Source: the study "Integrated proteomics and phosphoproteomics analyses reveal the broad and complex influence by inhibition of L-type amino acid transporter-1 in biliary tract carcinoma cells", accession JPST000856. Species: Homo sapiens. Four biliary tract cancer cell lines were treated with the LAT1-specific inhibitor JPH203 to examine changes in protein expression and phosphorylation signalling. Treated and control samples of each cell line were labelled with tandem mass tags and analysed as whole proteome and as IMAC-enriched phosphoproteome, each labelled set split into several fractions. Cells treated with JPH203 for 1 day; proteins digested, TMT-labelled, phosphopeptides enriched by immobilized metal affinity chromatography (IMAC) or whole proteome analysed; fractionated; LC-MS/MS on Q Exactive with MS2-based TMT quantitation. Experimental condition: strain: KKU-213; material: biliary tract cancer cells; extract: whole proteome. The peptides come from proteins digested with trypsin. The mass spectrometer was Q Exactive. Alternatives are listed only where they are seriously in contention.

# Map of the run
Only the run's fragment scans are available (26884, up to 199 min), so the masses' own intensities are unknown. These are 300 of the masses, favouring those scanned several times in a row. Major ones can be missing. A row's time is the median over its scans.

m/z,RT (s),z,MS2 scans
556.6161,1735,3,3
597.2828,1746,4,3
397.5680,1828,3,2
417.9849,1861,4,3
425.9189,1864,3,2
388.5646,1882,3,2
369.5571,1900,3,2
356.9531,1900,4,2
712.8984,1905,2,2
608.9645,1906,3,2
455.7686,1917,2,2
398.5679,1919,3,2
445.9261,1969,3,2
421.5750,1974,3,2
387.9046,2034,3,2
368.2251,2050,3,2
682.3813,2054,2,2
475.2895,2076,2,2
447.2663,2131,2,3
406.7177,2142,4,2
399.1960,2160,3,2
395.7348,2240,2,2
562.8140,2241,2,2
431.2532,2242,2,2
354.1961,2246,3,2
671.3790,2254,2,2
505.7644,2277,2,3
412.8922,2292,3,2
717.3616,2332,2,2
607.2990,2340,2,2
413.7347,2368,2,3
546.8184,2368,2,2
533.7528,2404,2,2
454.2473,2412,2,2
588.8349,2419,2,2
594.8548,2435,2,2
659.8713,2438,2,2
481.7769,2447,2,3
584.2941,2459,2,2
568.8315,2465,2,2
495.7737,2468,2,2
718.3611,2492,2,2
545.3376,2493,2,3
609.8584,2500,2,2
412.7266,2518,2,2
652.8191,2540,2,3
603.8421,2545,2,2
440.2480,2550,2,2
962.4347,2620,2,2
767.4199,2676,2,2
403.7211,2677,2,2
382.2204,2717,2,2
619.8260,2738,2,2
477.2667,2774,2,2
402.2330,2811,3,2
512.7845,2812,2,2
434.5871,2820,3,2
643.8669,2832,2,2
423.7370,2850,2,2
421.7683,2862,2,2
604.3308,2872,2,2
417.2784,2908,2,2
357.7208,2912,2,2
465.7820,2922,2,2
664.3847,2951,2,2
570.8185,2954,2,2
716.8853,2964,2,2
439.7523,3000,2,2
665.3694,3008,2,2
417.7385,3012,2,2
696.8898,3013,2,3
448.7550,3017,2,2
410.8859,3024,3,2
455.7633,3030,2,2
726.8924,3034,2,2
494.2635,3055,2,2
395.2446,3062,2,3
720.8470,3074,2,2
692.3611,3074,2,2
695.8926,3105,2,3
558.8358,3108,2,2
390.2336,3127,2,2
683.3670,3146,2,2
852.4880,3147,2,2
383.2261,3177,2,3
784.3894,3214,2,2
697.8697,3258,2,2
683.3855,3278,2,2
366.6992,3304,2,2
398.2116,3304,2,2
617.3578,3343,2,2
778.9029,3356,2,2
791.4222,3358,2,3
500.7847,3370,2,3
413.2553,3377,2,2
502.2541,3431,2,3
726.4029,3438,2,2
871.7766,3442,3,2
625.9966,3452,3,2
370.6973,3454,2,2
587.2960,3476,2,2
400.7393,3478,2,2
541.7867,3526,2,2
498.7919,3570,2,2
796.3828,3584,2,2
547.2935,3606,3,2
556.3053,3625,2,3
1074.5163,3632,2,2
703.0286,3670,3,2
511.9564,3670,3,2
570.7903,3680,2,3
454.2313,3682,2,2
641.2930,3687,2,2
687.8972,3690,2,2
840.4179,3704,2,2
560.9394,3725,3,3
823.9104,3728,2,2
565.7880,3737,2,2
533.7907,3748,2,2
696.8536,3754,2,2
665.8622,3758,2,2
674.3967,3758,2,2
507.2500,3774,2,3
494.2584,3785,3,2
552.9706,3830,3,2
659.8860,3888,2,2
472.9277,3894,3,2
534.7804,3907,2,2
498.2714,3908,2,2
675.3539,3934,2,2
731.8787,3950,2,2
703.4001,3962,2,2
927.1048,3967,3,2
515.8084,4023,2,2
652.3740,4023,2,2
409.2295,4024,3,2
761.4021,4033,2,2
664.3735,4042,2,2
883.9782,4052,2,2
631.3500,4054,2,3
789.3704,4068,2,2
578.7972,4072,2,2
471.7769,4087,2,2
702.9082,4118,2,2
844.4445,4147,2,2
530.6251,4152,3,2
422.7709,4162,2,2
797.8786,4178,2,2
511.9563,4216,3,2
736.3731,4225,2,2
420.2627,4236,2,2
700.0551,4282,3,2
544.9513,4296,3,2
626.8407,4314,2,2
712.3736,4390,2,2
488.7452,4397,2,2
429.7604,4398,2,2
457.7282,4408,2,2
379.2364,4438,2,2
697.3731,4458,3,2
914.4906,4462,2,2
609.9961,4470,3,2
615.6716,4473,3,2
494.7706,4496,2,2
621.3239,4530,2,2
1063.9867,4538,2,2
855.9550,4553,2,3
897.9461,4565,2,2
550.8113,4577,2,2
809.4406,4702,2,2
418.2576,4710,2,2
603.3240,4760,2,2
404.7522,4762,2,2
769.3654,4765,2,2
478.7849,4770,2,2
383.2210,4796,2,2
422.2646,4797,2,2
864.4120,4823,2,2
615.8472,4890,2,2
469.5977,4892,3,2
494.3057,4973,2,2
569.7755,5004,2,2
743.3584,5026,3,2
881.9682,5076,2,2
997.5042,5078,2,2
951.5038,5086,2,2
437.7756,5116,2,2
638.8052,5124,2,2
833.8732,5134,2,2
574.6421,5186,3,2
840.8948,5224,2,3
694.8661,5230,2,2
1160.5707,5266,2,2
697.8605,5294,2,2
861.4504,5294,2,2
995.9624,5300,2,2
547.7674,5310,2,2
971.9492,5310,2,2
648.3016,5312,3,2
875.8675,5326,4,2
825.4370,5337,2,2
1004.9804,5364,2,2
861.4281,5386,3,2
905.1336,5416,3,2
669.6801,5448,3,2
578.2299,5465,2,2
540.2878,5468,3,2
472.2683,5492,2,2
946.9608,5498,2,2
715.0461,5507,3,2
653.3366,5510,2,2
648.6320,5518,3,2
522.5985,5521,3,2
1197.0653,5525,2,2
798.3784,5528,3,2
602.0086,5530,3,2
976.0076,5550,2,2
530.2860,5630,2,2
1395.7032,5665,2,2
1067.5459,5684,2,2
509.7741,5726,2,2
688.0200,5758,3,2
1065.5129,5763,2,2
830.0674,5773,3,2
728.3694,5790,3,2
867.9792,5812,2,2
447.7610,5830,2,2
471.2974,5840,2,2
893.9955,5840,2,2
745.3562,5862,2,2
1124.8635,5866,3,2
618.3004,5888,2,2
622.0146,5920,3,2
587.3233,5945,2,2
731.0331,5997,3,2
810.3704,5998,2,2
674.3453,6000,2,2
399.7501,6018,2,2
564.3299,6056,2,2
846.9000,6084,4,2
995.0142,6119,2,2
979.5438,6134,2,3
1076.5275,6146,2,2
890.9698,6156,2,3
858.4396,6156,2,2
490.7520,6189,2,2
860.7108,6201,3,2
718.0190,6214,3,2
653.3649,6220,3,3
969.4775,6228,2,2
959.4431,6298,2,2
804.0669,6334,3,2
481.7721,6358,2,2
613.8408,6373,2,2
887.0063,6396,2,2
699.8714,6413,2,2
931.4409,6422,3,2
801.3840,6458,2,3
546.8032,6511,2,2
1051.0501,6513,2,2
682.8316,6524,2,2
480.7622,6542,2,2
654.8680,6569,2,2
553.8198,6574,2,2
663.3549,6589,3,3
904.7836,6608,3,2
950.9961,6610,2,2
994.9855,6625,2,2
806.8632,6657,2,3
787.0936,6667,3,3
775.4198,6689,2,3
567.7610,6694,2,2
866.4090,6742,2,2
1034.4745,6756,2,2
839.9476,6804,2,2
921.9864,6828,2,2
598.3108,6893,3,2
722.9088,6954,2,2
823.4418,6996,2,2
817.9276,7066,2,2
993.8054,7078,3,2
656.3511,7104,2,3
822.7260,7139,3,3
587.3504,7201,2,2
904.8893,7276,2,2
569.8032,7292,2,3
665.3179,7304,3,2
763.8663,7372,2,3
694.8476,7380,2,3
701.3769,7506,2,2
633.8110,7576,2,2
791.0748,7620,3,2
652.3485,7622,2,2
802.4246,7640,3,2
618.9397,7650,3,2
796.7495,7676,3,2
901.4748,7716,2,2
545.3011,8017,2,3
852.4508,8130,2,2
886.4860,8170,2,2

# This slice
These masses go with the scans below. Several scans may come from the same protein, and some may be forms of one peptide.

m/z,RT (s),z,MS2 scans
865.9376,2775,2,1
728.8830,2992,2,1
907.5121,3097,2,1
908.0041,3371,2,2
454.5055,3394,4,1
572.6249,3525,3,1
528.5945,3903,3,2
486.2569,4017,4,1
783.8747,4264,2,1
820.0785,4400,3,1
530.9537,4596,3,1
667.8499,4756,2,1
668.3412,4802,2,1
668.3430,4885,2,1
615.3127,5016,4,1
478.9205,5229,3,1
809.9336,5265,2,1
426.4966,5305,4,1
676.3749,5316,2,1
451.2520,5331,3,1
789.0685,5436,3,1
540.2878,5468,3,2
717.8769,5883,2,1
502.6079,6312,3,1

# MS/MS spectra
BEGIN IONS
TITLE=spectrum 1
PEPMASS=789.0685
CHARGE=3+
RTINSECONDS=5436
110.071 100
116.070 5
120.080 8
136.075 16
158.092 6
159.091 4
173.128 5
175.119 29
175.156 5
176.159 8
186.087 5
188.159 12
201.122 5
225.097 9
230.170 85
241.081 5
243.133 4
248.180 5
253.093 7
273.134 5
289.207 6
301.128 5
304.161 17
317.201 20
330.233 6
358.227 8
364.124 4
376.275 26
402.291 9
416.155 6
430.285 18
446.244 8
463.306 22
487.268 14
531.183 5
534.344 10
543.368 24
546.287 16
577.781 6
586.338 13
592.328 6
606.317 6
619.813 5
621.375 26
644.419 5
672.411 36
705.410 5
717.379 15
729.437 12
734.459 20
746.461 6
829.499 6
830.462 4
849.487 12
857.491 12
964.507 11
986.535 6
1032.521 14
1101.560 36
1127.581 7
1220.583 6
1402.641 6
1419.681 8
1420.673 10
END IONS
Match: [TMT6plex]-SLLEGQEDHYN[Deamidated]N[Deamidated]LSASK[TMT6plex] (99%)
Source protein: Keratin, type I cytoskeletal 19 (KRT19, P08727) (or a close relative)
Peaks accounted for: {"immonium H": 110.071, "tag ion": 230.170, "b8": 1101.560, "b4": 672.411, "y1": 376.275, "y4": 621.375, "b3": 543.368, "y2": 463.306, "y5": 734.459, "b1": 317.201, "b2": 430.285, "immonium Y": 136.075, "b5": 729.437, "b6": 857.491, "y6": 849.487, "y7": 964.507, "y3": 534.344, "DH-CO internal": 225.097, "a2": 402.291, "DH internal": 253.093, "y8": 1127.581, "b7": 986.535, "a6": 829.499, "DHY internal": 416.155, "GQ-CO internal": 158.092, "a1": 289.207, "LS internal": 201.122, "GQ internal": 186.087, "b9^2+": 619.813, "a4": 644.419, "DHYN[Deamidated] internal": 531.183, "HY internal": 301.128, "LS-CO internal": 173.128, "HY-CO internal": 273.134, "LE internal": 243.133}

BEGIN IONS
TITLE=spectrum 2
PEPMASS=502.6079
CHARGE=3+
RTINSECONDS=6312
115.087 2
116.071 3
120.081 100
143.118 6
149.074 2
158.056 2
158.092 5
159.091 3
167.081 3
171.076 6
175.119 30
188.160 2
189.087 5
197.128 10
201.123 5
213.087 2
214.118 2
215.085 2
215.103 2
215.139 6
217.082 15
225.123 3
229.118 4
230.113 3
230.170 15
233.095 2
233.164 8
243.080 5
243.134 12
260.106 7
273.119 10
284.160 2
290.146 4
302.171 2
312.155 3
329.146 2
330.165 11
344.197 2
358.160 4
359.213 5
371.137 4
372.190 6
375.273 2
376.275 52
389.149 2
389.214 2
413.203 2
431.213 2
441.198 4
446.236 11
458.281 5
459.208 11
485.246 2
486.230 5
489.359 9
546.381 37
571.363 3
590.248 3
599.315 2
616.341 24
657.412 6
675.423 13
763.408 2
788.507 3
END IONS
Match: TDLEMQIEGLK[TMT6plex] (99%)
Source protein: Keratin, type I cytoskeletal 19 (KRT19, P08727) (or a close relative)
Peaks accounted for: {"y1": 376.275, "y3": 546.381, "tag ion": 230.170, "b2": 217.082, "y4": 675.423, "b3": 330.165, "b4": 459.208, "y2": 489.359, "y4-H2O": 657.412, "a2": 189.087, "b4-H2O": 441.198, "EMQ-H2O internal": 371.137, "DLE internal": 358.160, "b5": 590.248, "b3-H2O": 312.155, "y5": 788.507, "a4": 431.213, "a3": 302.171, "EMQ internal": 389.149}

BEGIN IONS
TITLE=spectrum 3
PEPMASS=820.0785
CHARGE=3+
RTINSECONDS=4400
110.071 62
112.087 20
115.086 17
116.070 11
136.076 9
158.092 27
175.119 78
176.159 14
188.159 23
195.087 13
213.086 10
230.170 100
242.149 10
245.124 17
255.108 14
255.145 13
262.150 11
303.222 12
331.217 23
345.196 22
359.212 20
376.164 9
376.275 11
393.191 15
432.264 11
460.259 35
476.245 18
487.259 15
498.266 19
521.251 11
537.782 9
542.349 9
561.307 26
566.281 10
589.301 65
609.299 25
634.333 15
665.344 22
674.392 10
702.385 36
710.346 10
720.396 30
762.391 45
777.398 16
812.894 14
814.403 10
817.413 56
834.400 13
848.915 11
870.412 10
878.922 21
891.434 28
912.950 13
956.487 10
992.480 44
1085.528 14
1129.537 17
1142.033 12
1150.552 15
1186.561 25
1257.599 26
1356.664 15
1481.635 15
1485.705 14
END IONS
Match: [TMT6plex]-TEELN[Deamidated]REVAGHTEQLQMSR (99%)
Source protein: Keratin, type I cytoskeletal 19 (KRT19, P08727) (or a close relative)
Peaks accounted for: {"tag ion": 230.170, "y1": 175.119, "b3": 589.301, "immonium H": 110.071, "b5": 817.413, "y6": 762.391, "y8": 992.480, "b4": 702.385, "b2": 460.259, "y7": 891.434, "y1-NH3": 158.092, "a3": 561.307, "y11": 1257.599, "y10": 1186.561, "b1": 331.217, "b10^2+": 665.344, "y15^2+": 878.922, "immonium R-NH3": 112.087, "y9": 1129.537, "y2-NH3": 245.124, "y12": 1356.664, "y5": 634.333, "b6^2+": 487.259, "y3": 393.191, "y14-NH3^2+": 812.894, "y13": 1485.705, "b7-NH3": 1085.528, "b14^2+": 912.950, "GH internal": 195.087, "a1": 303.222, "y4": 521.251, "y2": 262.150, "b13^2+": 848.915, "a2": 432.264, "prec-NH3^3+": 814.403, "QL internal": 242.149, "a4": 674.392, "y15-NH3^2+": 870.412, "b6-NH3": 956.487, "y3-NH3": 376.164}

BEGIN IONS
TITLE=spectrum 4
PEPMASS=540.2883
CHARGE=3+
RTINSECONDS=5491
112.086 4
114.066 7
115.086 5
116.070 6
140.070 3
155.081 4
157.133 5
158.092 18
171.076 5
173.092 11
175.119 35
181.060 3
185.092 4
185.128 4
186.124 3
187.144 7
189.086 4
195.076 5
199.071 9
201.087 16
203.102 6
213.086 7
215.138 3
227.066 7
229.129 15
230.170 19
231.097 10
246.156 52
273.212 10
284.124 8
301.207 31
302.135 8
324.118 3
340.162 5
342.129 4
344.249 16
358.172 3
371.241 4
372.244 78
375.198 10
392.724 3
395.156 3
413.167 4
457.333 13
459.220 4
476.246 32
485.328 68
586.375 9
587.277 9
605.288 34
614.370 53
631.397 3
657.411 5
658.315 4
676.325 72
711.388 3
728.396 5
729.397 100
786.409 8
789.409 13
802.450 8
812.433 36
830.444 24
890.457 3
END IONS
Match: [TMT6plex]-AALEDTLAETEAR (99%)
Source protein: Keratin, type I cytoskeletal 19 (KRT19, P08727) (or a close relative)
Peaks accounted for: {"b5": 729.397, "b2": 372.244, "y6": 676.325, "b3": 485.328, "b4": 614.370, "y2": 246.156, "b6-H2O": 812.433, "y1": 175.119, "y5": 605.288, "y4": 476.246, "b1": 301.207, "b6": 830.444, "tag ion": 230.170, "y1-NH3": 158.092, "a2": 344.249, "AE internal": 201.087, "y2-NH3": 229.129, "a3": 457.333, "y7": 789.409, "AE-CO internal": 173.092, "ET internal": 231.097, "a1": 273.212, "y3": 375.198, "a4": 586.375, "y5-H2O": 587.277, "a6": 802.450, "AET-H2O internal": 284.124, "AET internal": 302.135, "TL-CO internal": 187.144, "ET-H2O internal": 213.086, "ET-CO internal": 203.102, "AL-CO internal": 157.133, "immonium R-NH3": 112.086, "y6-H2O": 658.315, "AL internal": 185.128, "y4-NH3": 459.220, "b5-H2O": 711.388, "y3-NH3": 358.172, "TL internal": 215.138, "y8": 890.457}

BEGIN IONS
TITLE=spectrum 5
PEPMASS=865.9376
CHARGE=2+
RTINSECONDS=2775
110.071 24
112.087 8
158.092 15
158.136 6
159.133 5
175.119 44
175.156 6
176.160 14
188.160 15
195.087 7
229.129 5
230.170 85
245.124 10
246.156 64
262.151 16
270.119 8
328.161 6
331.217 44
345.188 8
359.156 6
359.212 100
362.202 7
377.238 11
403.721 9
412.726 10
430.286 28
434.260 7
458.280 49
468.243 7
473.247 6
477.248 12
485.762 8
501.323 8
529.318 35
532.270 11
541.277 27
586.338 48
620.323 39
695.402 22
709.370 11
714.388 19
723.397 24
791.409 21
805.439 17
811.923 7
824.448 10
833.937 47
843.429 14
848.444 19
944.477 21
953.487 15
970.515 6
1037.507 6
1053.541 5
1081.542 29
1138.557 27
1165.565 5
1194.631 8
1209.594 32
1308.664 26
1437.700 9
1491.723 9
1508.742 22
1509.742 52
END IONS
Match: [TMT6plex]-EVAGHTEQLQM[Oxidation]SR (99%)
Source protein: Keratin, type I cytoskeletal 19 (KRT19, P08727) (or a close relative)
Peaks accounted for: {"b1": 359.212, "tag ion": 230.170, "b2": 458.280, "b4": 586.338, "prec-CH4SO^2+": 833.937, "y1": 175.119, "a1": 331.217, "b3": 529.318, "y11-CH4SO": 1209.594, "b8": 1081.542, "a2": 430.286, "b8^2+": 541.277, "y10-CH4SO": 1138.557, "y12-CH4SO": 1308.664, "immonium H": 110.071, "b5": 723.397, "a5": 695.402, "y8-CH4SO": 944.477, "y6-CH4SO": 714.388, "y2": 262.151, "y1-NH3": 158.092, "b7": 953.487, "y7-CH4SO": 843.429, "b7^2+": 477.248, "b8-H2O^2+": 532.270, "b6^2+": 412.726, "b6": 824.448, "y2-NH3": 245.124, "b6-H2O^2+": 403.721, "a3": 501.323, "y3-CH4SO": 345.188, "immonium R-NH3": 112.087, "b9": 1194.631, "GH internal": 195.087, "b7-H2O^2+": 468.243, "y4-CH4SO": 473.247, "TEQ internal": 359.156}

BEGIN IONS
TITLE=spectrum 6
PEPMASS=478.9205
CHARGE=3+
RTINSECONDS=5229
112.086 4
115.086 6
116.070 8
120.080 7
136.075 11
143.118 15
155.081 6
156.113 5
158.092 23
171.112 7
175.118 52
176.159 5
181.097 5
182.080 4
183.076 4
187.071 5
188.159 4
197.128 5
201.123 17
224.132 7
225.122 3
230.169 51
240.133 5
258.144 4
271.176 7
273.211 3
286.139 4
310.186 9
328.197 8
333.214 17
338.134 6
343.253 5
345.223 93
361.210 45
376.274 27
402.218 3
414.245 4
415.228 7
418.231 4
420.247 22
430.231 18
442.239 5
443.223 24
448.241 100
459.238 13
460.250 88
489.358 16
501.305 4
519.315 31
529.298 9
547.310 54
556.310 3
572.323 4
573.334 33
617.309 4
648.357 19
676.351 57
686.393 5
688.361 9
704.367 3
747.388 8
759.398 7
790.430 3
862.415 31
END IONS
Match: [TMT6plex]-MSVEADIN[Deamidated]GLR (99%)
Source protein: Keratin, type I cytoskeletal 19 (KRT19, P08727) (or a close relative)
Peaks accounted for: {"b2": 448.241, "y3": 345.223, "y4": 460.250, "b4": 676.351, "b3": 547.310, "y1": 175.118, "tag ion": 230.169, "b1": 361.210, "y5": 573.334, "a3": 519.315, "b6": 862.415, "y4-NH3": 443.223, "y1-NH3": 158.092, "a2": 420.247, "a4": 648.357, "b2-H2O": 430.231, "a1": 333.214, "GL-CO internal": 143.118, "b3-H2O": 529.298, "y6": 688.361, "y3-NH3": 328.197, "b5": 747.388, "GL internal": 171.112, "y7": 759.398, "y2-NH3": 271.176, "AD internal": 187.071, "y4-H2O": 442.239, "IN[Deamidated]G internal": 286.139, "immonium R-NH3": 112.086, "y5-NH3": 556.310}

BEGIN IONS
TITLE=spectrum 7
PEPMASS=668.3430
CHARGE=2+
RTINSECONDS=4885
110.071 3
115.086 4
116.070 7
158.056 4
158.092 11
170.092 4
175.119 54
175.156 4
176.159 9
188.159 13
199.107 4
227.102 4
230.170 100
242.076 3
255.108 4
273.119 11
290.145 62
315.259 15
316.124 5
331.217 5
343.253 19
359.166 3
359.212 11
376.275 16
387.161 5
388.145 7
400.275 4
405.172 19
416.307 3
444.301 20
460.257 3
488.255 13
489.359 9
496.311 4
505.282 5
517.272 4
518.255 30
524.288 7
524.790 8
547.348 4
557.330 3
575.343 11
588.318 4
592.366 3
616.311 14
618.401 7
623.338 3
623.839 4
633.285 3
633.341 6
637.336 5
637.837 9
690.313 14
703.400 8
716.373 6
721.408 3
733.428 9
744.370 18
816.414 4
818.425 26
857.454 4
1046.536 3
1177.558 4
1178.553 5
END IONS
Match: [TMT6plex]-LTMQN[Deamidated]LN[Deamidated]DR (85%); [TMT6plex]-ITMQN[Deamidated]LN[Deamidated]DR (10%)
The I/L forms fit the peaks equally well.
Source protein: Keratin, type I cytoskeletal 19 (KRT19, P08727) (or a close relative)
Peaks accounted for (best match): {"tag ion": 230.170, "y2": 290.145, "y1": 175.119, "y4": 518.255, "b5": 818.425, "b2": 444.301, "b1": 343.253, "y3": 405.172, "a1": 315.259, "b3": 575.343, "y2-NH3": 273.119, "y1-NH3": 158.092, "b4": 703.400, "y3-NH3": 388.145, "y3-H2O": 387.161, "a3": 547.348, "a2": 416.307, "b7": 1046.536, "y5": 633.285, "b3-H2O": 557.330}

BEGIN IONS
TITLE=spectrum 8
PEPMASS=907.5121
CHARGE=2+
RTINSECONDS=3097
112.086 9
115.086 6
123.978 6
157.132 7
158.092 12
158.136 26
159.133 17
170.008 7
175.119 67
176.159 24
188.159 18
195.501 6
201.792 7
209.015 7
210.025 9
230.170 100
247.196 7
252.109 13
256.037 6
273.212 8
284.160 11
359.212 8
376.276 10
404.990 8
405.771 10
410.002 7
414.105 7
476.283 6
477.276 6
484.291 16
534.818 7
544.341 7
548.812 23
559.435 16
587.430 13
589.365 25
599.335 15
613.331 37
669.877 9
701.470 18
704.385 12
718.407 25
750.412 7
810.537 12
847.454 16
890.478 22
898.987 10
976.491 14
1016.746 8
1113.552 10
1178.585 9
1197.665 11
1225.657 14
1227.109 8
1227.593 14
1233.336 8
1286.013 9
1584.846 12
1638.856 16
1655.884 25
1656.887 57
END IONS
Match: [TMT6plex]-K[TMT6plex]NHEEEISTLR (99%)
Source protein: Keratin, type I cytoskeletal 19 (KRT19, P08727) (or a close relative)
Peaks accounted for: {"tag ion": 230.170, "y1": 175.119, "b6^2+": 613.331, "y5": 589.365, "y6": 718.407, "b5^2+": 548.812, "b2": 701.470, "a1": 559.435, "y7": 847.454, "y10": 1227.593, "b6": 1225.657, "y8": 976.491, "b1": 587.430, "a3": 810.537, "b8-H2O^2+": 704.385, "y1-NH3": 158.092, "a6": 1197.665, "prec-NH3^2+": 898.987, "y9": 1113.552, "immonium R-NH3": 112.086, "b7^2+": 669.877, "y4": 476.283}

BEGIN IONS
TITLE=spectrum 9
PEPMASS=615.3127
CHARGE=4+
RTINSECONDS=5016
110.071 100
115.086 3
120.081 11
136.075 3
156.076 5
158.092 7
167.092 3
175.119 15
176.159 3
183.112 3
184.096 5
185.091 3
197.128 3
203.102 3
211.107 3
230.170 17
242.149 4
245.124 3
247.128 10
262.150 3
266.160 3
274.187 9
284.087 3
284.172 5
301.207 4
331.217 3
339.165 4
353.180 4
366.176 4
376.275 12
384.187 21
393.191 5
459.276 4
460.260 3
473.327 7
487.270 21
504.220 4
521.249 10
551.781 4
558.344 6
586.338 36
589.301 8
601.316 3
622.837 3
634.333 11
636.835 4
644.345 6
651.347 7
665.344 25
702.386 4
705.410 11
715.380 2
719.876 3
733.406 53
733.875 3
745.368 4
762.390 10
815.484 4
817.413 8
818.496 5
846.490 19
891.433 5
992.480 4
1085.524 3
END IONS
The same neutral mass as scan 3, at another charge, but 10 min later. The peaks in common include that scan's y1, y2, y3, y4, y5, y6, y7 and y8.
Match: [TMT6plex]-TEELN[Deamidated]REVAGHTEQLQMSR (99%)
Source protein: Keratin, type I cytoskeletal 19 (KRT19, P08727) (or a close relative)
Peaks accounted for: {"immonium H": 110.071, "b10^2+": 665.344, "tag ion": 230.170, "y1": 175.119, "y5": 634.333, "y6": 762.390, "y4": 521.249, "b3": 589.301, "b5": 817.413, "y1-NH3": 158.092, "y7": 891.433, "y3": 393.191, "QL internal": 242.149, "b7^2+": 551.781, "y4-NH3": 504.220, "y6-NH3": 745.368, "y8": 992.480, "b9^2+": 636.835, "b4": 702.386, "b2": 460.260, "y2": 262.150, "y2-NH3": 245.124, "b8^2+": 601.316, "b1": 331.217, "b7-NH3": 1085.524, "b11^2+": 733.875}

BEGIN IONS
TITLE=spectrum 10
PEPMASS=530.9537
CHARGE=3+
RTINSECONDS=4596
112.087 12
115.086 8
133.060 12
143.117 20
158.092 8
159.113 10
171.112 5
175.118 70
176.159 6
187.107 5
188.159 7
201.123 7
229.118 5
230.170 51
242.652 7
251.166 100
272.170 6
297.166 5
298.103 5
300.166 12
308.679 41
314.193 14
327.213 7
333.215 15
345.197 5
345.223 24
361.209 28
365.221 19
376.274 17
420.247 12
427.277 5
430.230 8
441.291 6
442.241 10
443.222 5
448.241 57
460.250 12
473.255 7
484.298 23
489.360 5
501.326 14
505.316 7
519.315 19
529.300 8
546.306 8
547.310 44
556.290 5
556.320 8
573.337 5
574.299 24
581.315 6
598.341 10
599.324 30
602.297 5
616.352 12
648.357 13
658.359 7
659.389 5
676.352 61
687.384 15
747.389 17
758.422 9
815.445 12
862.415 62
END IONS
Compared with scan 6, this peptide measures about 156.10 Da heavier. The peaks in common include scan 6's b1, b2, b3, b4, b5, b6 and y1. Moved by the same mass: that scan's y3 to 501.326 (y4 here), y4 to 616.352 (y5 here).
Match: [TMT6plex]-MSVEADIN[Deamidated]GLRR (99%)
Source protein: Keratin, type I cytoskeletal 19 (KRT19, P08727) (or a close relative)
Peaks accounted for: {"y4^2+": 251.166, "y1": 175.118, "b6": 862.415, "b4": 676.352, "b2": 448.241, "tag ion": 230.170, "b3": 547.310, "y5^2+": 308.679, "y5-NH3": 599.324, "b1": 361.209, "y4-NH3": 484.298, "GL-CO internal": 143.117, "y6^2+": 365.221, "a3": 519.315, "b5": 747.389, "a1": 333.215, "y2-NH3": 314.193, "y4": 501.326, "a4": 648.357, "immonium R-NH3": 112.087, "y5-NH3^2+": 300.166, "a2": 420.247, "y5": 616.352, "SV-CO internal": 159.113, "N[Deamidated]GLR internal": 442.241, "y1-NH3": 158.092, "b2-H2O": 430.230, "b3-H2O": 529.300, "GLR internal": 327.213, "y4-NH3^2+": 242.652, "VE-CO internal": 201.123, "SV internal": 187.107, "y3-NH3": 427.277, "VE internal": 229.118, "GL internal": 171.112}

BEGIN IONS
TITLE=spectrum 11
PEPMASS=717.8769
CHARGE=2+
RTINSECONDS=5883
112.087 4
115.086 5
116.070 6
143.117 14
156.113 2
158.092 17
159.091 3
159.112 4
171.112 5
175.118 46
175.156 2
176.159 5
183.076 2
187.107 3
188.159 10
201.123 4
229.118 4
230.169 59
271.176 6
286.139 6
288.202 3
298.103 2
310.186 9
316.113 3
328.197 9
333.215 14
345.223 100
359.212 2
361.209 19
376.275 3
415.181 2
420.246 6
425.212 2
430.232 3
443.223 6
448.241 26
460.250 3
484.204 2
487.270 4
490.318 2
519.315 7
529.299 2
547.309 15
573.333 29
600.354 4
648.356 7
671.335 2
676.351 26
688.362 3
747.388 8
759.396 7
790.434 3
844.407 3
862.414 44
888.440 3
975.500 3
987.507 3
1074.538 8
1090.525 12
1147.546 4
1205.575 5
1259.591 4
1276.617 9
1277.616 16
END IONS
The same neutral mass as scan 6, in a different charge state, but 11 min later. The peaks in common include scan 6's b5, b6, y1, y3, y4, y5, y6 and y7.
Match: [TMT6plex]-MSVEADIN[Deamidated]GLR (99%)
Source protein: Keratin, type I cytoskeletal 19 (KRT19, P08727) (or a close relative)
Peaks accounted for: {"y3": 345.223, "tag ion": 230.169, "y1": 175.118, "b6": 862.414, "y5": 573.333, "b2": 448.241, "b4": 676.351, "b1": 361.209, "y1-NH3": 158.092, "b3": 547.309, "GL-CO internal": 143.117, "a1": 333.215, "b8": 1090.525, "y3-NH3": 328.197, "y10": 1074.538, "b5": 747.388, "y7": 759.396, "a3": 519.315, "a4": 648.356, "y2-NH3": 271.176, "a2": 420.246, "IN[Deamidated]G internal": 286.139, "y4-NH3": 443.223, "GL internal": 171.112, "SV-CO internal": 159.112, "VE internal": 229.118, "b9": 1147.546, "immonium R-NH3": 112.087, "VE-CO internal": 201.123, "SV internal": 187.107, "b2-H2O": 430.232, "y4": 460.250, "b6-H2O": 844.407, "y8": 888.440, "EAD internal": 316.113, "y2": 288.202, "y6": 688.362, "y9": 987.507, "b7": 975.500, "y6-NH3": 671.335, "b3-H2O": 529.299, "EAD-H2O internal": 298.103, "VEAD internal": 415.181}

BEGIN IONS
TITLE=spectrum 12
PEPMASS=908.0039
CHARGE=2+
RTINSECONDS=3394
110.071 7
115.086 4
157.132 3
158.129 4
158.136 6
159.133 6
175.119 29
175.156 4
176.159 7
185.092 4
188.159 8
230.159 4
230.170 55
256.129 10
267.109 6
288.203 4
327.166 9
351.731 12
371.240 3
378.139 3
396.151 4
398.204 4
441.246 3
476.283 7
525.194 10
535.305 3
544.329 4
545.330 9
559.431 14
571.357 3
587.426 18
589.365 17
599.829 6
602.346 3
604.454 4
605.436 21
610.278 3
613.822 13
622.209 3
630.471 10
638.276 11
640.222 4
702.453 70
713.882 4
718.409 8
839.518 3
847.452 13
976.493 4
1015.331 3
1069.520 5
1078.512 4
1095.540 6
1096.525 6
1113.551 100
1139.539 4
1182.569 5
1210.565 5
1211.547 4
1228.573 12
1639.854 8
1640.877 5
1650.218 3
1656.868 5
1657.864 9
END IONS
Compared with scan 8, the neutral mass is about 0.98 Da heavier. Shared peaks include that scan's b1, y1, y4, y5, y6, y7, y8 and y9. Shifted by that mass, divided by the ion's charge: that scan's b2 to 702.453, b6^2+ to 613.822, y10 to 1228.573.
Match: [TMT6plex]-K[TMT6plex]N[Deamidated]HEEEISTLR (99%)
Source protein: Keratin, type I cytoskeletal 19 (KRT19, P08727) (or a close relative)
Peaks accounted for: {"y9": 1113.551, "b2": 702.453, "tag ion": 230.170, "y1": 175.119, "b1": 587.426, "y5": 589.365, "a1": 559.431, "y7": 847.452, "b6^2+": 613.822, "y10": 1228.573, "HEEE internal": 525.194, "y6": 718.409, "immonium H": 110.071, "y4": 476.283, "y9-H2O": 1095.540, "y9-NH3": 1096.525, "HE internal": 267.109, "b10": 1640.877, "y10-H2O": 1210.565, "y10-NH3": 1211.547, "y2": 288.203, "HEE internal": 396.151, "b8^2+": 713.882, "y8": 976.493, "HEE-H2O internal": 378.139, "y5-H2O": 571.357, "b3": 839.518, "y3-H2O": 371.240}

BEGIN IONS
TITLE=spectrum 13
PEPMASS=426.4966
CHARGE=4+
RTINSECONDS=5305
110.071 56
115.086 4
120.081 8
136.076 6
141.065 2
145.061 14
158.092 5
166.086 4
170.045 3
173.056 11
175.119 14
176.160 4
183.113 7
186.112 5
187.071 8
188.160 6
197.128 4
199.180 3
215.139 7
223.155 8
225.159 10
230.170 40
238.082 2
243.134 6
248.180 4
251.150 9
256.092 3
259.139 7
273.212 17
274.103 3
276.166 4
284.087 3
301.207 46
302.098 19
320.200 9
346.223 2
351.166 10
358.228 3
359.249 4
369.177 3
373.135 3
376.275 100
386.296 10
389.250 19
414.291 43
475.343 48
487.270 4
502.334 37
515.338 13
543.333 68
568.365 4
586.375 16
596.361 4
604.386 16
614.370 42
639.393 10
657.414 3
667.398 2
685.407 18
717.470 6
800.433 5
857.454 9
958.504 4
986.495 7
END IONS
Match: [TMT6plex]-ALEAAN[Deamidated]GELEVK[TMT6plex] (99%)
Source protein: Keratin, type I cytoskeletal 19 (KRT19, P08727) (or a close relative)
Peaks accounted for: {"y1": 376.275, "b3": 543.333, "y2": 475.343, "b1": 301.207, "b2": 414.291, "b4": 614.370, "tag ion": 230.170, "N[Deamidated]GE internal": 302.098, "b5": 685.407, "a1": 273.212, "y3": 604.386, "y3-H2O": 586.375, "N[Deamidated]G-CO internal": 145.061, "a3": 515.338, "N[Deamidated]G internal": 173.056, "a2": 386.296, "b7": 857.454, "AN[Deamidated] internal": 187.071, "LE-CO internal": 215.139, "b8": 986.495, "LE internal": 243.134, "y4": 717.470, "b6": 800.433, "a8": 958.504, "y1-NH3": 359.249, "b4-H2O": 596.361, "a5": 657.414, "AN[Deamidated]GE internal": 373.135, "N[Deamidated]GE-H2O internal": 284.087, "b5-H2O": 667.398}

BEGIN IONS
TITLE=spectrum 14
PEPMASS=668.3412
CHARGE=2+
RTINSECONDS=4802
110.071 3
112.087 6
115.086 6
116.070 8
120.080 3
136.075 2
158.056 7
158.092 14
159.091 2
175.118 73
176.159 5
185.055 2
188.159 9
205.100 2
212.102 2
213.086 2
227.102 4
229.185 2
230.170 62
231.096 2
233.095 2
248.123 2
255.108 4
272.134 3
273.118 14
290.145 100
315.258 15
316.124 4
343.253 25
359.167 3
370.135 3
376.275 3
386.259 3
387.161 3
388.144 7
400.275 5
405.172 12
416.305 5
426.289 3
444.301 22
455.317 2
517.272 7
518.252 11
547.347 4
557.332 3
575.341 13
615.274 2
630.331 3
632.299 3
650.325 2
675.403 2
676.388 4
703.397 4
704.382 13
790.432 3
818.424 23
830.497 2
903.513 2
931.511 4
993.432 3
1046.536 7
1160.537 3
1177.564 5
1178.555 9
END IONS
The same precursor as scan 7. A modification may sit on another residue here, which would move the fragments between the two sites. Shared peaks include scan 7's b2, b3, b5, b7, y1, y2, y3 and y4.
Match: [TMT6plex]-LTMQ[Deamidated]NLN[Deamidated]DR (85%); [TMT6plex]-ITMQ[Deamidated]NLN[Deamidated]DR (10%)
The I/L forms fit the peaks equally well.
Source protein: Keratin, type I cytoskeletal 19 (KRT19, P08727) (or a close relative)
Peaks accounted for (best match): {"y2": 290.145, "y1": 175.118, "tag ion": 230.170, "b1": 343.253, "b5": 818.424, "b2": 444.301, "a1": 315.258, "y1-NH3": 158.092, "y2-NH3": 273.118, "b4": 704.382, "b3": 575.341, "y3": 405.172, "y4": 518.252, "b7": 1046.536, "y3-NH3": 388.144, "immonium R-NH3": 112.087, "a2": 416.305, "a4": 676.388, "b6": 931.511, "a3": 547.347, "b2-H2O": 426.289, "y3-H2O": 387.161, "a5": 790.432, "y8": 993.432, "y2-H2O": 272.134, "y5": 632.299, "b3-H2O": 557.332, "TM internal": 233.095, "TM-CO internal": 205.100, "a6": 903.513, "y5-NH3": 615.274}

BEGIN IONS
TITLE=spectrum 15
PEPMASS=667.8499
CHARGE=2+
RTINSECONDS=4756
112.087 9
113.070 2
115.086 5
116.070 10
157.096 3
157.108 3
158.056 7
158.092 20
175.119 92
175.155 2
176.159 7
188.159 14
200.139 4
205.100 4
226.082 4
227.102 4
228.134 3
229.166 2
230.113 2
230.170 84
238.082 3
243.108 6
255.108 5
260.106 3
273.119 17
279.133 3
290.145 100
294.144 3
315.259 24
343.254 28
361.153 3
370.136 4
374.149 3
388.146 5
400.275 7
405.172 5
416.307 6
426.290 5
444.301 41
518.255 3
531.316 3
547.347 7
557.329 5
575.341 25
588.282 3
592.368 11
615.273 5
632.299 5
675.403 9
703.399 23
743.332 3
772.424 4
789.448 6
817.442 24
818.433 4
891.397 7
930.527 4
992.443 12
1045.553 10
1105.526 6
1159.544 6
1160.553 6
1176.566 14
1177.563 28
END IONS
Compared with scan 14, this peptide measures about 0.98 Da lighter. Recurring here: that scan's b1, b2, b3, y1, y2, y3, y4 and y5. Shifted by that mass: scan 14's b4 to 703.399, b5 to 817.442, b6 to 930.527, b7 to 1045.553, y8 to 992.443.
Match: [TMT6plex]-LTMQNLN[Deamidated]DR (85%); [TMT6plex]-ITMQNLN[Deamidated]DR (10%)
The I/L forms fit the peaks equally well.
Source protein: Keratin, type I cytoskeletal 19 (KRT19, P08727) (or a close relative)
Peaks accounted for (best match): {"y2": 290.145, "y1": 175.119, "tag ion": 230.170, "b2": 444.301, "b1": 343.254, "b3": 575.341, "b5": 817.442, "a1": 315.259, "b4": 703.399, "y1-NH3": 158.092, "y2-NH3": 273.119, "y8": 992.443, "b7": 1045.553, "immonium R-NH3": 112.087, "a4": 675.403, "a3": 547.347, "y7": 891.397, "a2": 416.307, "QN internal": 243.108, "a5": 789.448, "b3-H2O": 557.329, "y3-NH3": 388.146, "y3": 405.172, "y5": 632.299, "b2-H2O": 426.290, "y5-NH3": 615.273, "NL-CO internal": 200.139, "b6": 930.527, "NL internal": 228.134, "y6-NH3": 743.332, "y1-H2O": 157.108, "TMQ internal": 361.153, "MQ internal": 260.106, "MQN internal": 374.149, "y4": 518.255}

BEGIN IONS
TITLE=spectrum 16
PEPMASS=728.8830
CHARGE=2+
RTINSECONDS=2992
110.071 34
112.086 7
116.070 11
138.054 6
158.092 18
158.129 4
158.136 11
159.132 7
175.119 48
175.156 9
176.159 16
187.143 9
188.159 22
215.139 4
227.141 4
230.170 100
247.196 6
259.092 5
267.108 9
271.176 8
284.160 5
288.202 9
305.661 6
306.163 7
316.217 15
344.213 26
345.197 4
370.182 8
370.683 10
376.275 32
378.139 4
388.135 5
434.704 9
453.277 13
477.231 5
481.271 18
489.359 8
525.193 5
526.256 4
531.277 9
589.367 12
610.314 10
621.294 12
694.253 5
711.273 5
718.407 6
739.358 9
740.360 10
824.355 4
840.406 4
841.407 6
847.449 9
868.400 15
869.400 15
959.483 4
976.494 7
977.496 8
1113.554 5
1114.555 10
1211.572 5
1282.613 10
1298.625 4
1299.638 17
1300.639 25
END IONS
Compared with scan 8, this peptide measures about 357.26 Da lighter. Shared peaks include scan 8's y1, y5, y6, y7, y8 and y9. Shifted by that mass, divided by the ion's charge: that scan's b2 to 344.213 (b1 here), b6 to 868.400 (b5 here), b6^2+ to 434.704 (b5^2+ here).
Match: [TMT6plex]-NHEEEISTLR (99%)
Source protein: Keratin, type I cytoskeletal 19 (KRT19, P08727) (or a close relative)
Peaks accounted for: {"tag ion": 230.170, "y1": 175.119, "immonium H": 110.071, "b1": 344.213, "y1-NH3": 158.092, "b2": 481.271, "a1": 316.217, "b5 iso1": 869.400, "b5": 868.400, "a2": 453.277, "y5": 589.367, "b3": 610.314, "b5^2+": 434.704, "b4": 739.358, "y2": 288.202, "y7": 847.449, "y2-NH3": 271.176, "y8 iso1": 977.496, "immonium R-NH3": 112.086, "y8": 976.494, "y6": 718.407, "EEE internal": 388.135, "y9": 1113.554, "HEEE internal": 525.193, "a5": 840.406}

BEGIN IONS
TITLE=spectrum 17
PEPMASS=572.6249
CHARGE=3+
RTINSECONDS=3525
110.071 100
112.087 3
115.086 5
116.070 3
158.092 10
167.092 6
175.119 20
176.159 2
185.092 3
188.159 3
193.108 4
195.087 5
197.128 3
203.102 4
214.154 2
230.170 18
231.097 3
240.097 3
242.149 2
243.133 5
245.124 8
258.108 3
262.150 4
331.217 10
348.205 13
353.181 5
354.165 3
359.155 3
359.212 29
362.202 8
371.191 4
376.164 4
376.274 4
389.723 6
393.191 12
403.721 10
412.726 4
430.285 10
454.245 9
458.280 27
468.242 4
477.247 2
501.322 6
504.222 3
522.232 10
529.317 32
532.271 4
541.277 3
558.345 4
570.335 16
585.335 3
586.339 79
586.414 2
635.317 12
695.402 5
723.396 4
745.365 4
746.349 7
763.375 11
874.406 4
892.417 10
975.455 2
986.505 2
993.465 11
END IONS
Compared with scan 3, the neutral mass is about 742.36 Da lighter. Recurring here: that scan's y1, y2 and y3.
Match: [TMT6plex]-EVAGHTEQLQ[Deamidated]MSR (99%)
Source protein: Keratin, type I cytoskeletal 19 (KRT19, P08727) (or a close relative)
Peaks accounted for: {"immonium H": 110.071, "b4": 586.339, "b3": 529.317, "b1": 359.212, "b2": 458.280, "y1": 175.119, "tag ion": 230.170, "y3": 393.191, "y5": 635.317, "y6": 763.375, "y8": 993.465, "b6-H2O^2+": 403.721, "y4": 522.232, "a1": 331.217, "a2": 430.285, "y7": 892.417, "y1-NH3": 158.092, "y2-NH3": 245.124, "b5^2+": 362.202, "y6-NH3": 746.349, "GH-CO internal": 167.092, "a3": 501.322, "LQ[Deamidated] internal": 243.133, "a5": 695.402, "GH internal": 195.087, "EQL-H2O internal": 353.181, "y6-H2O": 745.365, "b8-H2O^2+": 532.271, "y2": 262.150, "EQL internal": 371.191, "b6^2+": 412.726, "y3-NH3": 376.164, "y7-H2O": 874.406, "a4": 558.345, "TE-CO internal": 203.102, "b5": 723.396, "b7-H2O^2+": 468.242, "immonium R-NH3": 112.087, "EQ internal": 258.108, "EQ-H2O internal": 240.097, "TEQ internal": 359.155, "TE internal": 231.097, "y4-H2O": 504.222, "b8^2+": 541.277, "QL internal": 242.149, "QL-CO internal": 214.154, "y8-H2O": 975.455, "b7^2+": 477.247}

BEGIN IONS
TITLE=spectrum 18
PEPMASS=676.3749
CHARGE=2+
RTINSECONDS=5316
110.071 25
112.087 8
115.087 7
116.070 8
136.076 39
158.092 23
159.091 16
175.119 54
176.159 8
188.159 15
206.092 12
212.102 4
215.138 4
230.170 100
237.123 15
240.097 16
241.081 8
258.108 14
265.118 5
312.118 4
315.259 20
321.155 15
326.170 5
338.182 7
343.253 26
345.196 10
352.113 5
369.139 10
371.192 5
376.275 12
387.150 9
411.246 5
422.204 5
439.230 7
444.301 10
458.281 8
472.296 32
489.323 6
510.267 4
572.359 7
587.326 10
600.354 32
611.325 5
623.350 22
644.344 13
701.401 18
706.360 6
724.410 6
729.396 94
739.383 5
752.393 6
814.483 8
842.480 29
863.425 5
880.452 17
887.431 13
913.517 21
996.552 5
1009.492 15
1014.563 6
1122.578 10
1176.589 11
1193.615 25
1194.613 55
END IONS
Match: [TMT6plex]-LEQEIATYR (99%)
Source protein: Keratin, type I cytoskeletal 19 (KRT19, P08727) (or a close relative)
Peaks accounted for: {"tag ion": 230.170, "b4": 729.396, "y1": 175.119, "immonium Y": 136.076, "b3": 600.354, "b2": 472.296, "b5": 842.480, "b1": 343.253, "y1-NH3": 158.092, "y5": 623.350, "b6": 913.517, "a1": 315.259, "a4": 701.401, "y7": 880.452, "EQ-H2O internal": 240.097, "TY-CO internal": 237.123, "y8": 1009.492, "y2-NH3": 321.155, "EQ internal": 258.108, "EQE-H2O internal": 369.139, "a2": 444.301, "EQE internal": 387.150, "immonium R-NH3": 112.087, "a5": 814.483, "y2": 338.182, "y3": 439.230, "a3": 572.359, "b7": 1014.563, "y6": 752.393, "y3-NH3": 422.204, "QEI internal": 371.192, "y7-NH3": 863.425, "TY internal": 265.118, "b7-H2O": 996.552, "y4": 510.267}

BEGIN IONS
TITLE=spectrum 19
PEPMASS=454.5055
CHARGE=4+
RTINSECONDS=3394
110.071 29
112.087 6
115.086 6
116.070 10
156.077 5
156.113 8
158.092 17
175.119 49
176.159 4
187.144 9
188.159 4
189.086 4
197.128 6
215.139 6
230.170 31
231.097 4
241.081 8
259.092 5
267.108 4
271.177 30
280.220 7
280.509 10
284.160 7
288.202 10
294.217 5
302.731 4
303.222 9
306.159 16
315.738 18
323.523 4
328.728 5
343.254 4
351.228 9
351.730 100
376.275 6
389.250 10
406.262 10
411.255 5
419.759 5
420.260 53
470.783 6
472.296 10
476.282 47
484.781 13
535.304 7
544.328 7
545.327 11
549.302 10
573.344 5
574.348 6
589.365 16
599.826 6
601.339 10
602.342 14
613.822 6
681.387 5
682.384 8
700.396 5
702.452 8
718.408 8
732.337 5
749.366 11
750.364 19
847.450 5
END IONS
The same neutral mass as scan 12, in a different charge state and at about the same time. Shared peaks include that scan's b2, b6^2+, y1, y2, y4, y5, y6 and y7.
Match: [TMT6plex]-K[TMT6plex]N[Deamidated]HEEEISTLR (99%)
Source protein: Keratin, type I cytoskeletal 19 (KRT19, P08727) (or a close relative)
Peaks accounted for: {"b2^2+": 351.730, "b3^2+": 420.260, "y1": 175.119, "y4": 476.282, "tag ion": 230.170, "y2-NH3": 271.177, "immonium H": 110.071, "y1-NH3": 158.092, "y5": 589.365, "b4^2+": 484.781, "b3^3+": 280.509, "y2": 288.202, "b5^2+": 549.302, "y3": 389.250, "TL-CO internal": 187.144, "y6": 718.408, "EE-H2O internal": 241.081, "b2": 702.452, "TL-H2O internal": 197.128, "TL internal": 215.139, "immonium R-NH3": 112.087, "b6^2+": 613.822, "y6-H2O": 700.396, "b1^2+": 294.217, "EE internal": 259.092, "y7": 847.450, "b3-H2O^2+": 411.255, "b4^3+": 323.523, "HE internal": 267.108, "EE-CO internal": 231.097, "ST internal": 189.086}

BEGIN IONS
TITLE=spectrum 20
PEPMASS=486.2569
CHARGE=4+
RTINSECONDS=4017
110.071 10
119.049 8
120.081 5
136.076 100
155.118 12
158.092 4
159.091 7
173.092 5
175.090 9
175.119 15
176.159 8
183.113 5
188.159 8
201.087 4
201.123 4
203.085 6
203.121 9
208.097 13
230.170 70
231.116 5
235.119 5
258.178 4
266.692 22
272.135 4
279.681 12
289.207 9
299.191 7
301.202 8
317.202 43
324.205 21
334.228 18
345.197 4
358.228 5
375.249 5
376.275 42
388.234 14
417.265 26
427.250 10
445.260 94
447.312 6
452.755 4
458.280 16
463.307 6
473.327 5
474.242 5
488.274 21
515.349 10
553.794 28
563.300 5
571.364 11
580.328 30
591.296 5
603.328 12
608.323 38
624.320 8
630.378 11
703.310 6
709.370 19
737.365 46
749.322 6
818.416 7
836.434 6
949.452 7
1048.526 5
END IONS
Match: [TMT6plex]-SQYEVMAEQN[Deamidated]RK[TMT6plex] (99%)
Source protein: Keratin, type I cytoskeletal 19 (KRT19, P08727) (or a close relative)
Peaks accounted for: {"immonium Y": 136.076, "b2": 445.260, "tag ion": 230.170, "b4": 737.365, "b1": 317.202, "y1": 376.275, "b3": 608.323, "a3": 580.328, "y7^2+": 553.794, "a2": 417.265, "y2^2+": 266.692, "y3^2+": 324.205, "y6^2+": 488.274, "a4": 709.370, "y4^2+": 388.234, "y8^2+": 603.328, "y3-NH3": 630.378, "b2-H2O": 427.250, "y2-NH3": 515.349, "a1": 289.207, "VM-CO internal": 203.121, "MA-CO internal": 175.090, "b5-H2O": 818.416, "MA internal": 203.085, "b5": 836.434, "AE-CO internal": 173.092, "b3-NH3": 591.296, "VM internal": 231.116, "AE internal": 201.087, "y2-NH3^2+": 258.178, "y5^2+": 452.755, "N[Deamidated]R internal": 272.135}

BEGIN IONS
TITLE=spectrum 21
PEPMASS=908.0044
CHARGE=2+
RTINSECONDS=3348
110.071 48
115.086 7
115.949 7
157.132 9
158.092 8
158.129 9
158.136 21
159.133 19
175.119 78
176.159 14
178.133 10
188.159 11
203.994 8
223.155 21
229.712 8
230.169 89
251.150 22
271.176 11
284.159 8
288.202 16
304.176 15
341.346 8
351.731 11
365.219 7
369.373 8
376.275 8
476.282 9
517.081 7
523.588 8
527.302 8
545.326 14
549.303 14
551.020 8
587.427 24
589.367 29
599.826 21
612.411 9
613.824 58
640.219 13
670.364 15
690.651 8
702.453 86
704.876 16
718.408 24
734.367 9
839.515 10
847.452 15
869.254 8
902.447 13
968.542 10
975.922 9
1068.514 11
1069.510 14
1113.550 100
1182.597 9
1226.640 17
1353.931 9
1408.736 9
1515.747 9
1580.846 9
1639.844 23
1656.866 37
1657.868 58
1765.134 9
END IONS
Same precursor as scan 12. Recurring here: scan 12's b6^2+, y1, y2, y4, y5, y6, y7 and y9.
Match: [TMT6plex]-K[TMT6plex]N[Deamidated]HEEEISTLR (99%)
Source protein: Keratin, type I cytoskeletal 19 (KRT19, P08727) (or a close relative)
Peaks accounted for: {"y9": 1113.550, "tag ion": 230.169, "b2": 702.453, "y1": 175.119, "b6^2+": 613.824, "immonium H": 110.071, "y5": 589.367, "b1": 587.427, "y6": 718.408, "b6": 1226.640, "y2": 288.202, "b8-H2O^2+": 704.876, "b7^2+": 670.364, "y7": 847.452, "b5^2+": 549.303, "y2-NH3": 271.176, "b3": 839.515, "b8-H2O": 1408.736, "y4": 476.282, "y1-NH3": 158.092}

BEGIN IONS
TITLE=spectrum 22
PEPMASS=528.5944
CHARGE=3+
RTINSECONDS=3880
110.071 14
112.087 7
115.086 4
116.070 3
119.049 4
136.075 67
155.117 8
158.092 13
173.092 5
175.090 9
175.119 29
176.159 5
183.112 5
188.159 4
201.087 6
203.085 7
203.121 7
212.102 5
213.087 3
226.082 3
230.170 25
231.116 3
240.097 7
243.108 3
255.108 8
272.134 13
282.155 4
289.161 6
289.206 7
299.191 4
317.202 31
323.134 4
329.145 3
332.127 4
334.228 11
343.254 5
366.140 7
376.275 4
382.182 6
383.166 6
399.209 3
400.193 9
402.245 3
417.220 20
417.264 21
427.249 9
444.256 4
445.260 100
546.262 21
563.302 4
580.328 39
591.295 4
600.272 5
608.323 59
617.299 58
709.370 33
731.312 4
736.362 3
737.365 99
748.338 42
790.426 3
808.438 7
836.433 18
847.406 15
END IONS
Relative to scan 20, the neutral mass is about 358.24 Da lighter. Shared peaks include that scan's b1, b2, b3, b4 and b5.
Match: [TMT6plex]-SQYEVMAEQNR (99%)
Source protein: Keratin, type I cytoskeletal 19 (KRT19, P08727) (or a close relative)
Peaks accounted for: {"b2": 445.260, "b4": 737.365, "immonium Y": 136.075, "b3": 608.323, "y5": 617.299, "y6": 748.338, "a3": 580.328, "a4": 709.370, "b1": 317.202, "y1": 175.119, "tag ion": 230.170, "a2": 417.264, "y4": 546.262, "y3": 417.220, "b5": 836.433, "y7": 847.406, "y2-NH3": 272.134, "y1-NH3": 158.092, "y3-NH3": 400.193, "MA-CO internal": 175.090, "b2-H2O": 427.249, "a5": 808.438, "immonium R-NH3": 112.087, "MA internal": 203.085, "VM-CO internal": 203.121, "a1": 289.206, "AE internal": 201.087, "y2": 289.161, "AE-CO internal": 173.092, "y5-NH3": 600.272, "b3-NH3": 591.295, "y6-NH3": 731.312, "MAE internal": 332.127, "QN internal": 243.108, "VM internal": 231.116, "y3-H2O": 399.209, "AEQ internal": 329.145}

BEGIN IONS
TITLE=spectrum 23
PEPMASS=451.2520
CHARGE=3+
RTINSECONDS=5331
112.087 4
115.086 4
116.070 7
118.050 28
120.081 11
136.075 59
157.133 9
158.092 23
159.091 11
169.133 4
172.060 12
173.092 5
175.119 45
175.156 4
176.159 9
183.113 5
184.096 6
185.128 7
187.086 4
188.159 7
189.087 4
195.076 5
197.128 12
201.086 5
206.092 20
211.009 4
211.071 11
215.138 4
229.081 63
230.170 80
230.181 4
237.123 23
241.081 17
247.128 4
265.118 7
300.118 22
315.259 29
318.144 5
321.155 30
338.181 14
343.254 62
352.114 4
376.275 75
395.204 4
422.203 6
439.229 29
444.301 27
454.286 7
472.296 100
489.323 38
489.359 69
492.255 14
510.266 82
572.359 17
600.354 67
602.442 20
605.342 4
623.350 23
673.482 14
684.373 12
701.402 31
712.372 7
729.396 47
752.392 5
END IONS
The same neutral mass as scan 18, at another charge and at about the same time. Shared peaks include scan 18's b3, b4, y1, y2, y3, y4, y5 and y6.
Match: [TMT6plex]-LEQEIATYR (99%)
Source protein: Keratin, type I cytoskeletal 19 (KRT19, P08727) (or a close relative)
Peaks accounted for: {"b2": 472.296, "y4": 510.266, "tag ion": 230.170, "b3": 600.354, "b1": 343.254, "immonium Y": 136.075, "b4": 729.396, "y1": 175.119, "a4": 701.402, "y2-NH3": 321.155, "a1": 315.259, "y3": 439.229, "a2": 444.301, "y1-NH3": 158.092, "y5": 623.350, "TY-CO internal": 237.123, "a3": 572.359, "y4-H2O": 492.255, "y2": 338.181, "IA-CO internal": 157.133, "b2-H2O": 454.286, "TY internal": 265.118, "b4-NH3": 712.372, "IA internal": 185.128, "y3-NH3": 422.203, "y6": 752.392, "AT internal": 173.092, "immonium R-NH3": 112.087, "y5-H2O": 605.342}

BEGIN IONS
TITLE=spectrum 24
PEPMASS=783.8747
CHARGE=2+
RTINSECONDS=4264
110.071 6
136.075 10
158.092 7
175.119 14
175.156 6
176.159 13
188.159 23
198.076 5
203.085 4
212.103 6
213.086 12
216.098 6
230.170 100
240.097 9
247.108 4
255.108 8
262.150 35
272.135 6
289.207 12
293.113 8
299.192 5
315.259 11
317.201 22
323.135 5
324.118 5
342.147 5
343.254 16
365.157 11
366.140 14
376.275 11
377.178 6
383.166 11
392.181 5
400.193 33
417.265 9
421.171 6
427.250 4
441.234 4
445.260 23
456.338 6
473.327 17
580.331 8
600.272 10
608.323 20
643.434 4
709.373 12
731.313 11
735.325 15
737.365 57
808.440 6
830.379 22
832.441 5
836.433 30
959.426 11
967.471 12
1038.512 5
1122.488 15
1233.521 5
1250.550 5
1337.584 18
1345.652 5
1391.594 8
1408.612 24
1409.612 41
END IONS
Relative to scan 22, the neutral mass is about 17.03 Da lighter. The peaks in common include that scan's b1, b2, b3, b4, b5 and y1. Moved by the same mass: scan 22's y2 to 272.135, y3 to 400.193, y5 to 600.272, y6 to 731.313, y7 to 830.379.
Match: [TMT6plex]-SQYEVMAEQN[Ammonia-loss]R (75%)
Source protein: Keratin, type I cytoskeletal 19 (KRT19, P08727) (or a close relative), if the peptide is right
Peaks accounted for: {"tag ion": 230.170, "b4": 737.365, "y3": 400.193, "b5": 836.433, "b2": 445.260, "b1": 317.201, "y7": 830.379, "b3": 608.323, "y9": 1122.488, "y1": 175.119, "a4": 709.373, "a1": 289.207, "b6": 967.471, "y8": 959.426, "y6": 731.313, "y3-NH3": 383.166, "y5": 600.272, "immonium Y": 136.075, "a2": 417.265, "a3": 580.331, "y2-NH3": 255.108, "YE internal": 293.113, "y1-NH3": 158.092, "QYE internal": 421.171, "y2": 272.135, "a5": 808.440, "b7": 1038.512, "y10-NH3": 1233.521, "y10": 1250.550, "YEV internal": 392.181, "b2-H2O": 427.250, "MA internal": 203.085}

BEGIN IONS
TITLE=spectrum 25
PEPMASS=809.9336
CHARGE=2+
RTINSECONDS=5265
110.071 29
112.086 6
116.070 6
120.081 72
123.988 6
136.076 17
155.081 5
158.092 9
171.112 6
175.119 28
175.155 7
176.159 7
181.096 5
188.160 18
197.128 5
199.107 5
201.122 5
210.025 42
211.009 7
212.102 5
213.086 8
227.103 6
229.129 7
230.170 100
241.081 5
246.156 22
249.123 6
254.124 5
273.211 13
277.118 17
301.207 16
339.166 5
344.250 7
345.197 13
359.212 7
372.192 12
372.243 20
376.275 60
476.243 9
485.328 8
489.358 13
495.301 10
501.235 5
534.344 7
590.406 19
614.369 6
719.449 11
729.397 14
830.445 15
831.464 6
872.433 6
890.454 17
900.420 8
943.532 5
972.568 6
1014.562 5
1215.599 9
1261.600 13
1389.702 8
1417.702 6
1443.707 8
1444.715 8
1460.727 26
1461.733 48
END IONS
The same neutral mass as scan 4, at another charge, but 4 min earlier. The peaks in common include that scan's b3, b4, b5, b6, y1, y2, y4 and y8.
Match: [TMT6plex]-AALEDTLAETEAR (90%)
Source protein: Keratin, type I cytoskeletal 19 (KRT19, P08727) (or a close relative)
Peaks accounted for: {"tag ion": 230.170, "y1": 175.119, "y2": 246.156, "b2": 372.243, "y8": 890.454, "b1": 301.207, "b6": 830.445, "b5": 729.397, "a1": 273.211, "y1-NH3": 158.092, "y4": 476.243, "b3": 485.328, "a2": 344.250, "y2-NH3": 229.129, "b4": 614.369, "immonium R-NH3": 112.086, "b8": 1014.562, "b7": 943.532}

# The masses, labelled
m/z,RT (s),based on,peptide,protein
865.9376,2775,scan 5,[TMT6plex]-EVAGHTEQLQM[Oxidation]SR,KRT19 (or a close relative)
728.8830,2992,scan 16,[TMT6plex]-NHEEEISTLR,KRT19 (or a close relative)
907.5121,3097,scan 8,[TMT6plex]-K[TMT6plex]NHEEEISTLR,KRT19 (or a close relative)
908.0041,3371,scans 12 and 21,[TMT6plex]-K[TMT6plex]N[Deamidated]HEEEISTLR,KRT19 (or a close relative)
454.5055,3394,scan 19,[TMT6plex]-K[TMT6plex]N[Deamidated]HEEEISTLR,KRT19 (or a close relative)
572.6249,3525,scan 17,[TMT6plex]-EVAGHTEQLQ[Deamidated]MSR,KRT19 (or a close relative)
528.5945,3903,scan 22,[TMT6plex]-SQYEVMAEQNR,KRT19 (or a close relative)
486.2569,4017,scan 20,[TMT6plex]-SQYEVMAEQN[Deamidated]RK[TMT6plex],KRT19 (or a close relative)
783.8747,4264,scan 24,[TMT6plex]-SQYEVMAEQN[Ammonia-loss]R (uncertain),"KRT19 (or a close relative), if the peptide is right"
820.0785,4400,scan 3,[TMT6plex]-TEELN[Deamidated]REVAGHTEQLQMSR,KRT19 (or a close relative)
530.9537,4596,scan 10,[TMT6plex]-MSVEADIN[Deamidated]GLRR,KRT19 (or a close relative)
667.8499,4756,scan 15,[TMT6plex]-LTMQNLN[Deamidated]DR,KRT19 (or a close relative)
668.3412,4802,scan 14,[TMT6plex]-LTMQ[Deamidated]NLN[Deamidated]DR,KRT19 (or a close relative)
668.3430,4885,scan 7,[TMT6plex]-LTMQN[Deamidated]LN[Deamidated]DR,KRT19 (or a close relative)
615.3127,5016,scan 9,[TMT6plex]-TEELN[Deamidated]REVAGHTEQLQMSR,KRT19 (or a close relative)
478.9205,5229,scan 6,[TMT6plex]-MSVEADIN[Deamidated]GLR,KRT19 (or a close relative)
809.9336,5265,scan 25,[TMT6plex]-AALEDTLAETEAR,KRT19 (or a close relative)
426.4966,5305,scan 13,[TMT6plex]-ALEAAN[Deamidated]GELEVK[TMT6plex],KRT19 (or a close relative)
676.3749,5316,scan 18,[TMT6plex]-LEQEIATYR,KRT19 (or a close relative)
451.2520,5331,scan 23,[TMT6plex]-LEQEIATYR,KRT19 (or a close relative)
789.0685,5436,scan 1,[TMT6plex]-SLLEGQEDHYN[Deamidated]N[Deamidated]LSASK[TMT6plex],KRT19 (or a close relative)
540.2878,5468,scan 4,[TMT6plex]-AALEDTLAETEAR,KRT19 (or a close relative)
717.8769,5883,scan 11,[TMT6plex]-MSVEADIN[Deamidated]GLR,KRT19 (or a close relative)
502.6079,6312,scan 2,TDLEMQIEGLK[TMT6plex],KRT19 (or a close relative)

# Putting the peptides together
- Scans 1, 2, 3, 4, 5, 6, 7, 8, 9, 10, 11, 12, 13, 14, 15, 16, 17, 18, 19, 20, 21, 22, 23 and 25: 14 peptides of Keratin, type I cytoskeletal 19 (KRT19, P08727). These scans cover residues 82-90, 100-111, 177-188, 198-208, 216-226, 254-265, 275-293, 318-330 and 373-398 of its 400 residues. 5 of the peptides could also come from a close relative. Scan 24 may belong here too.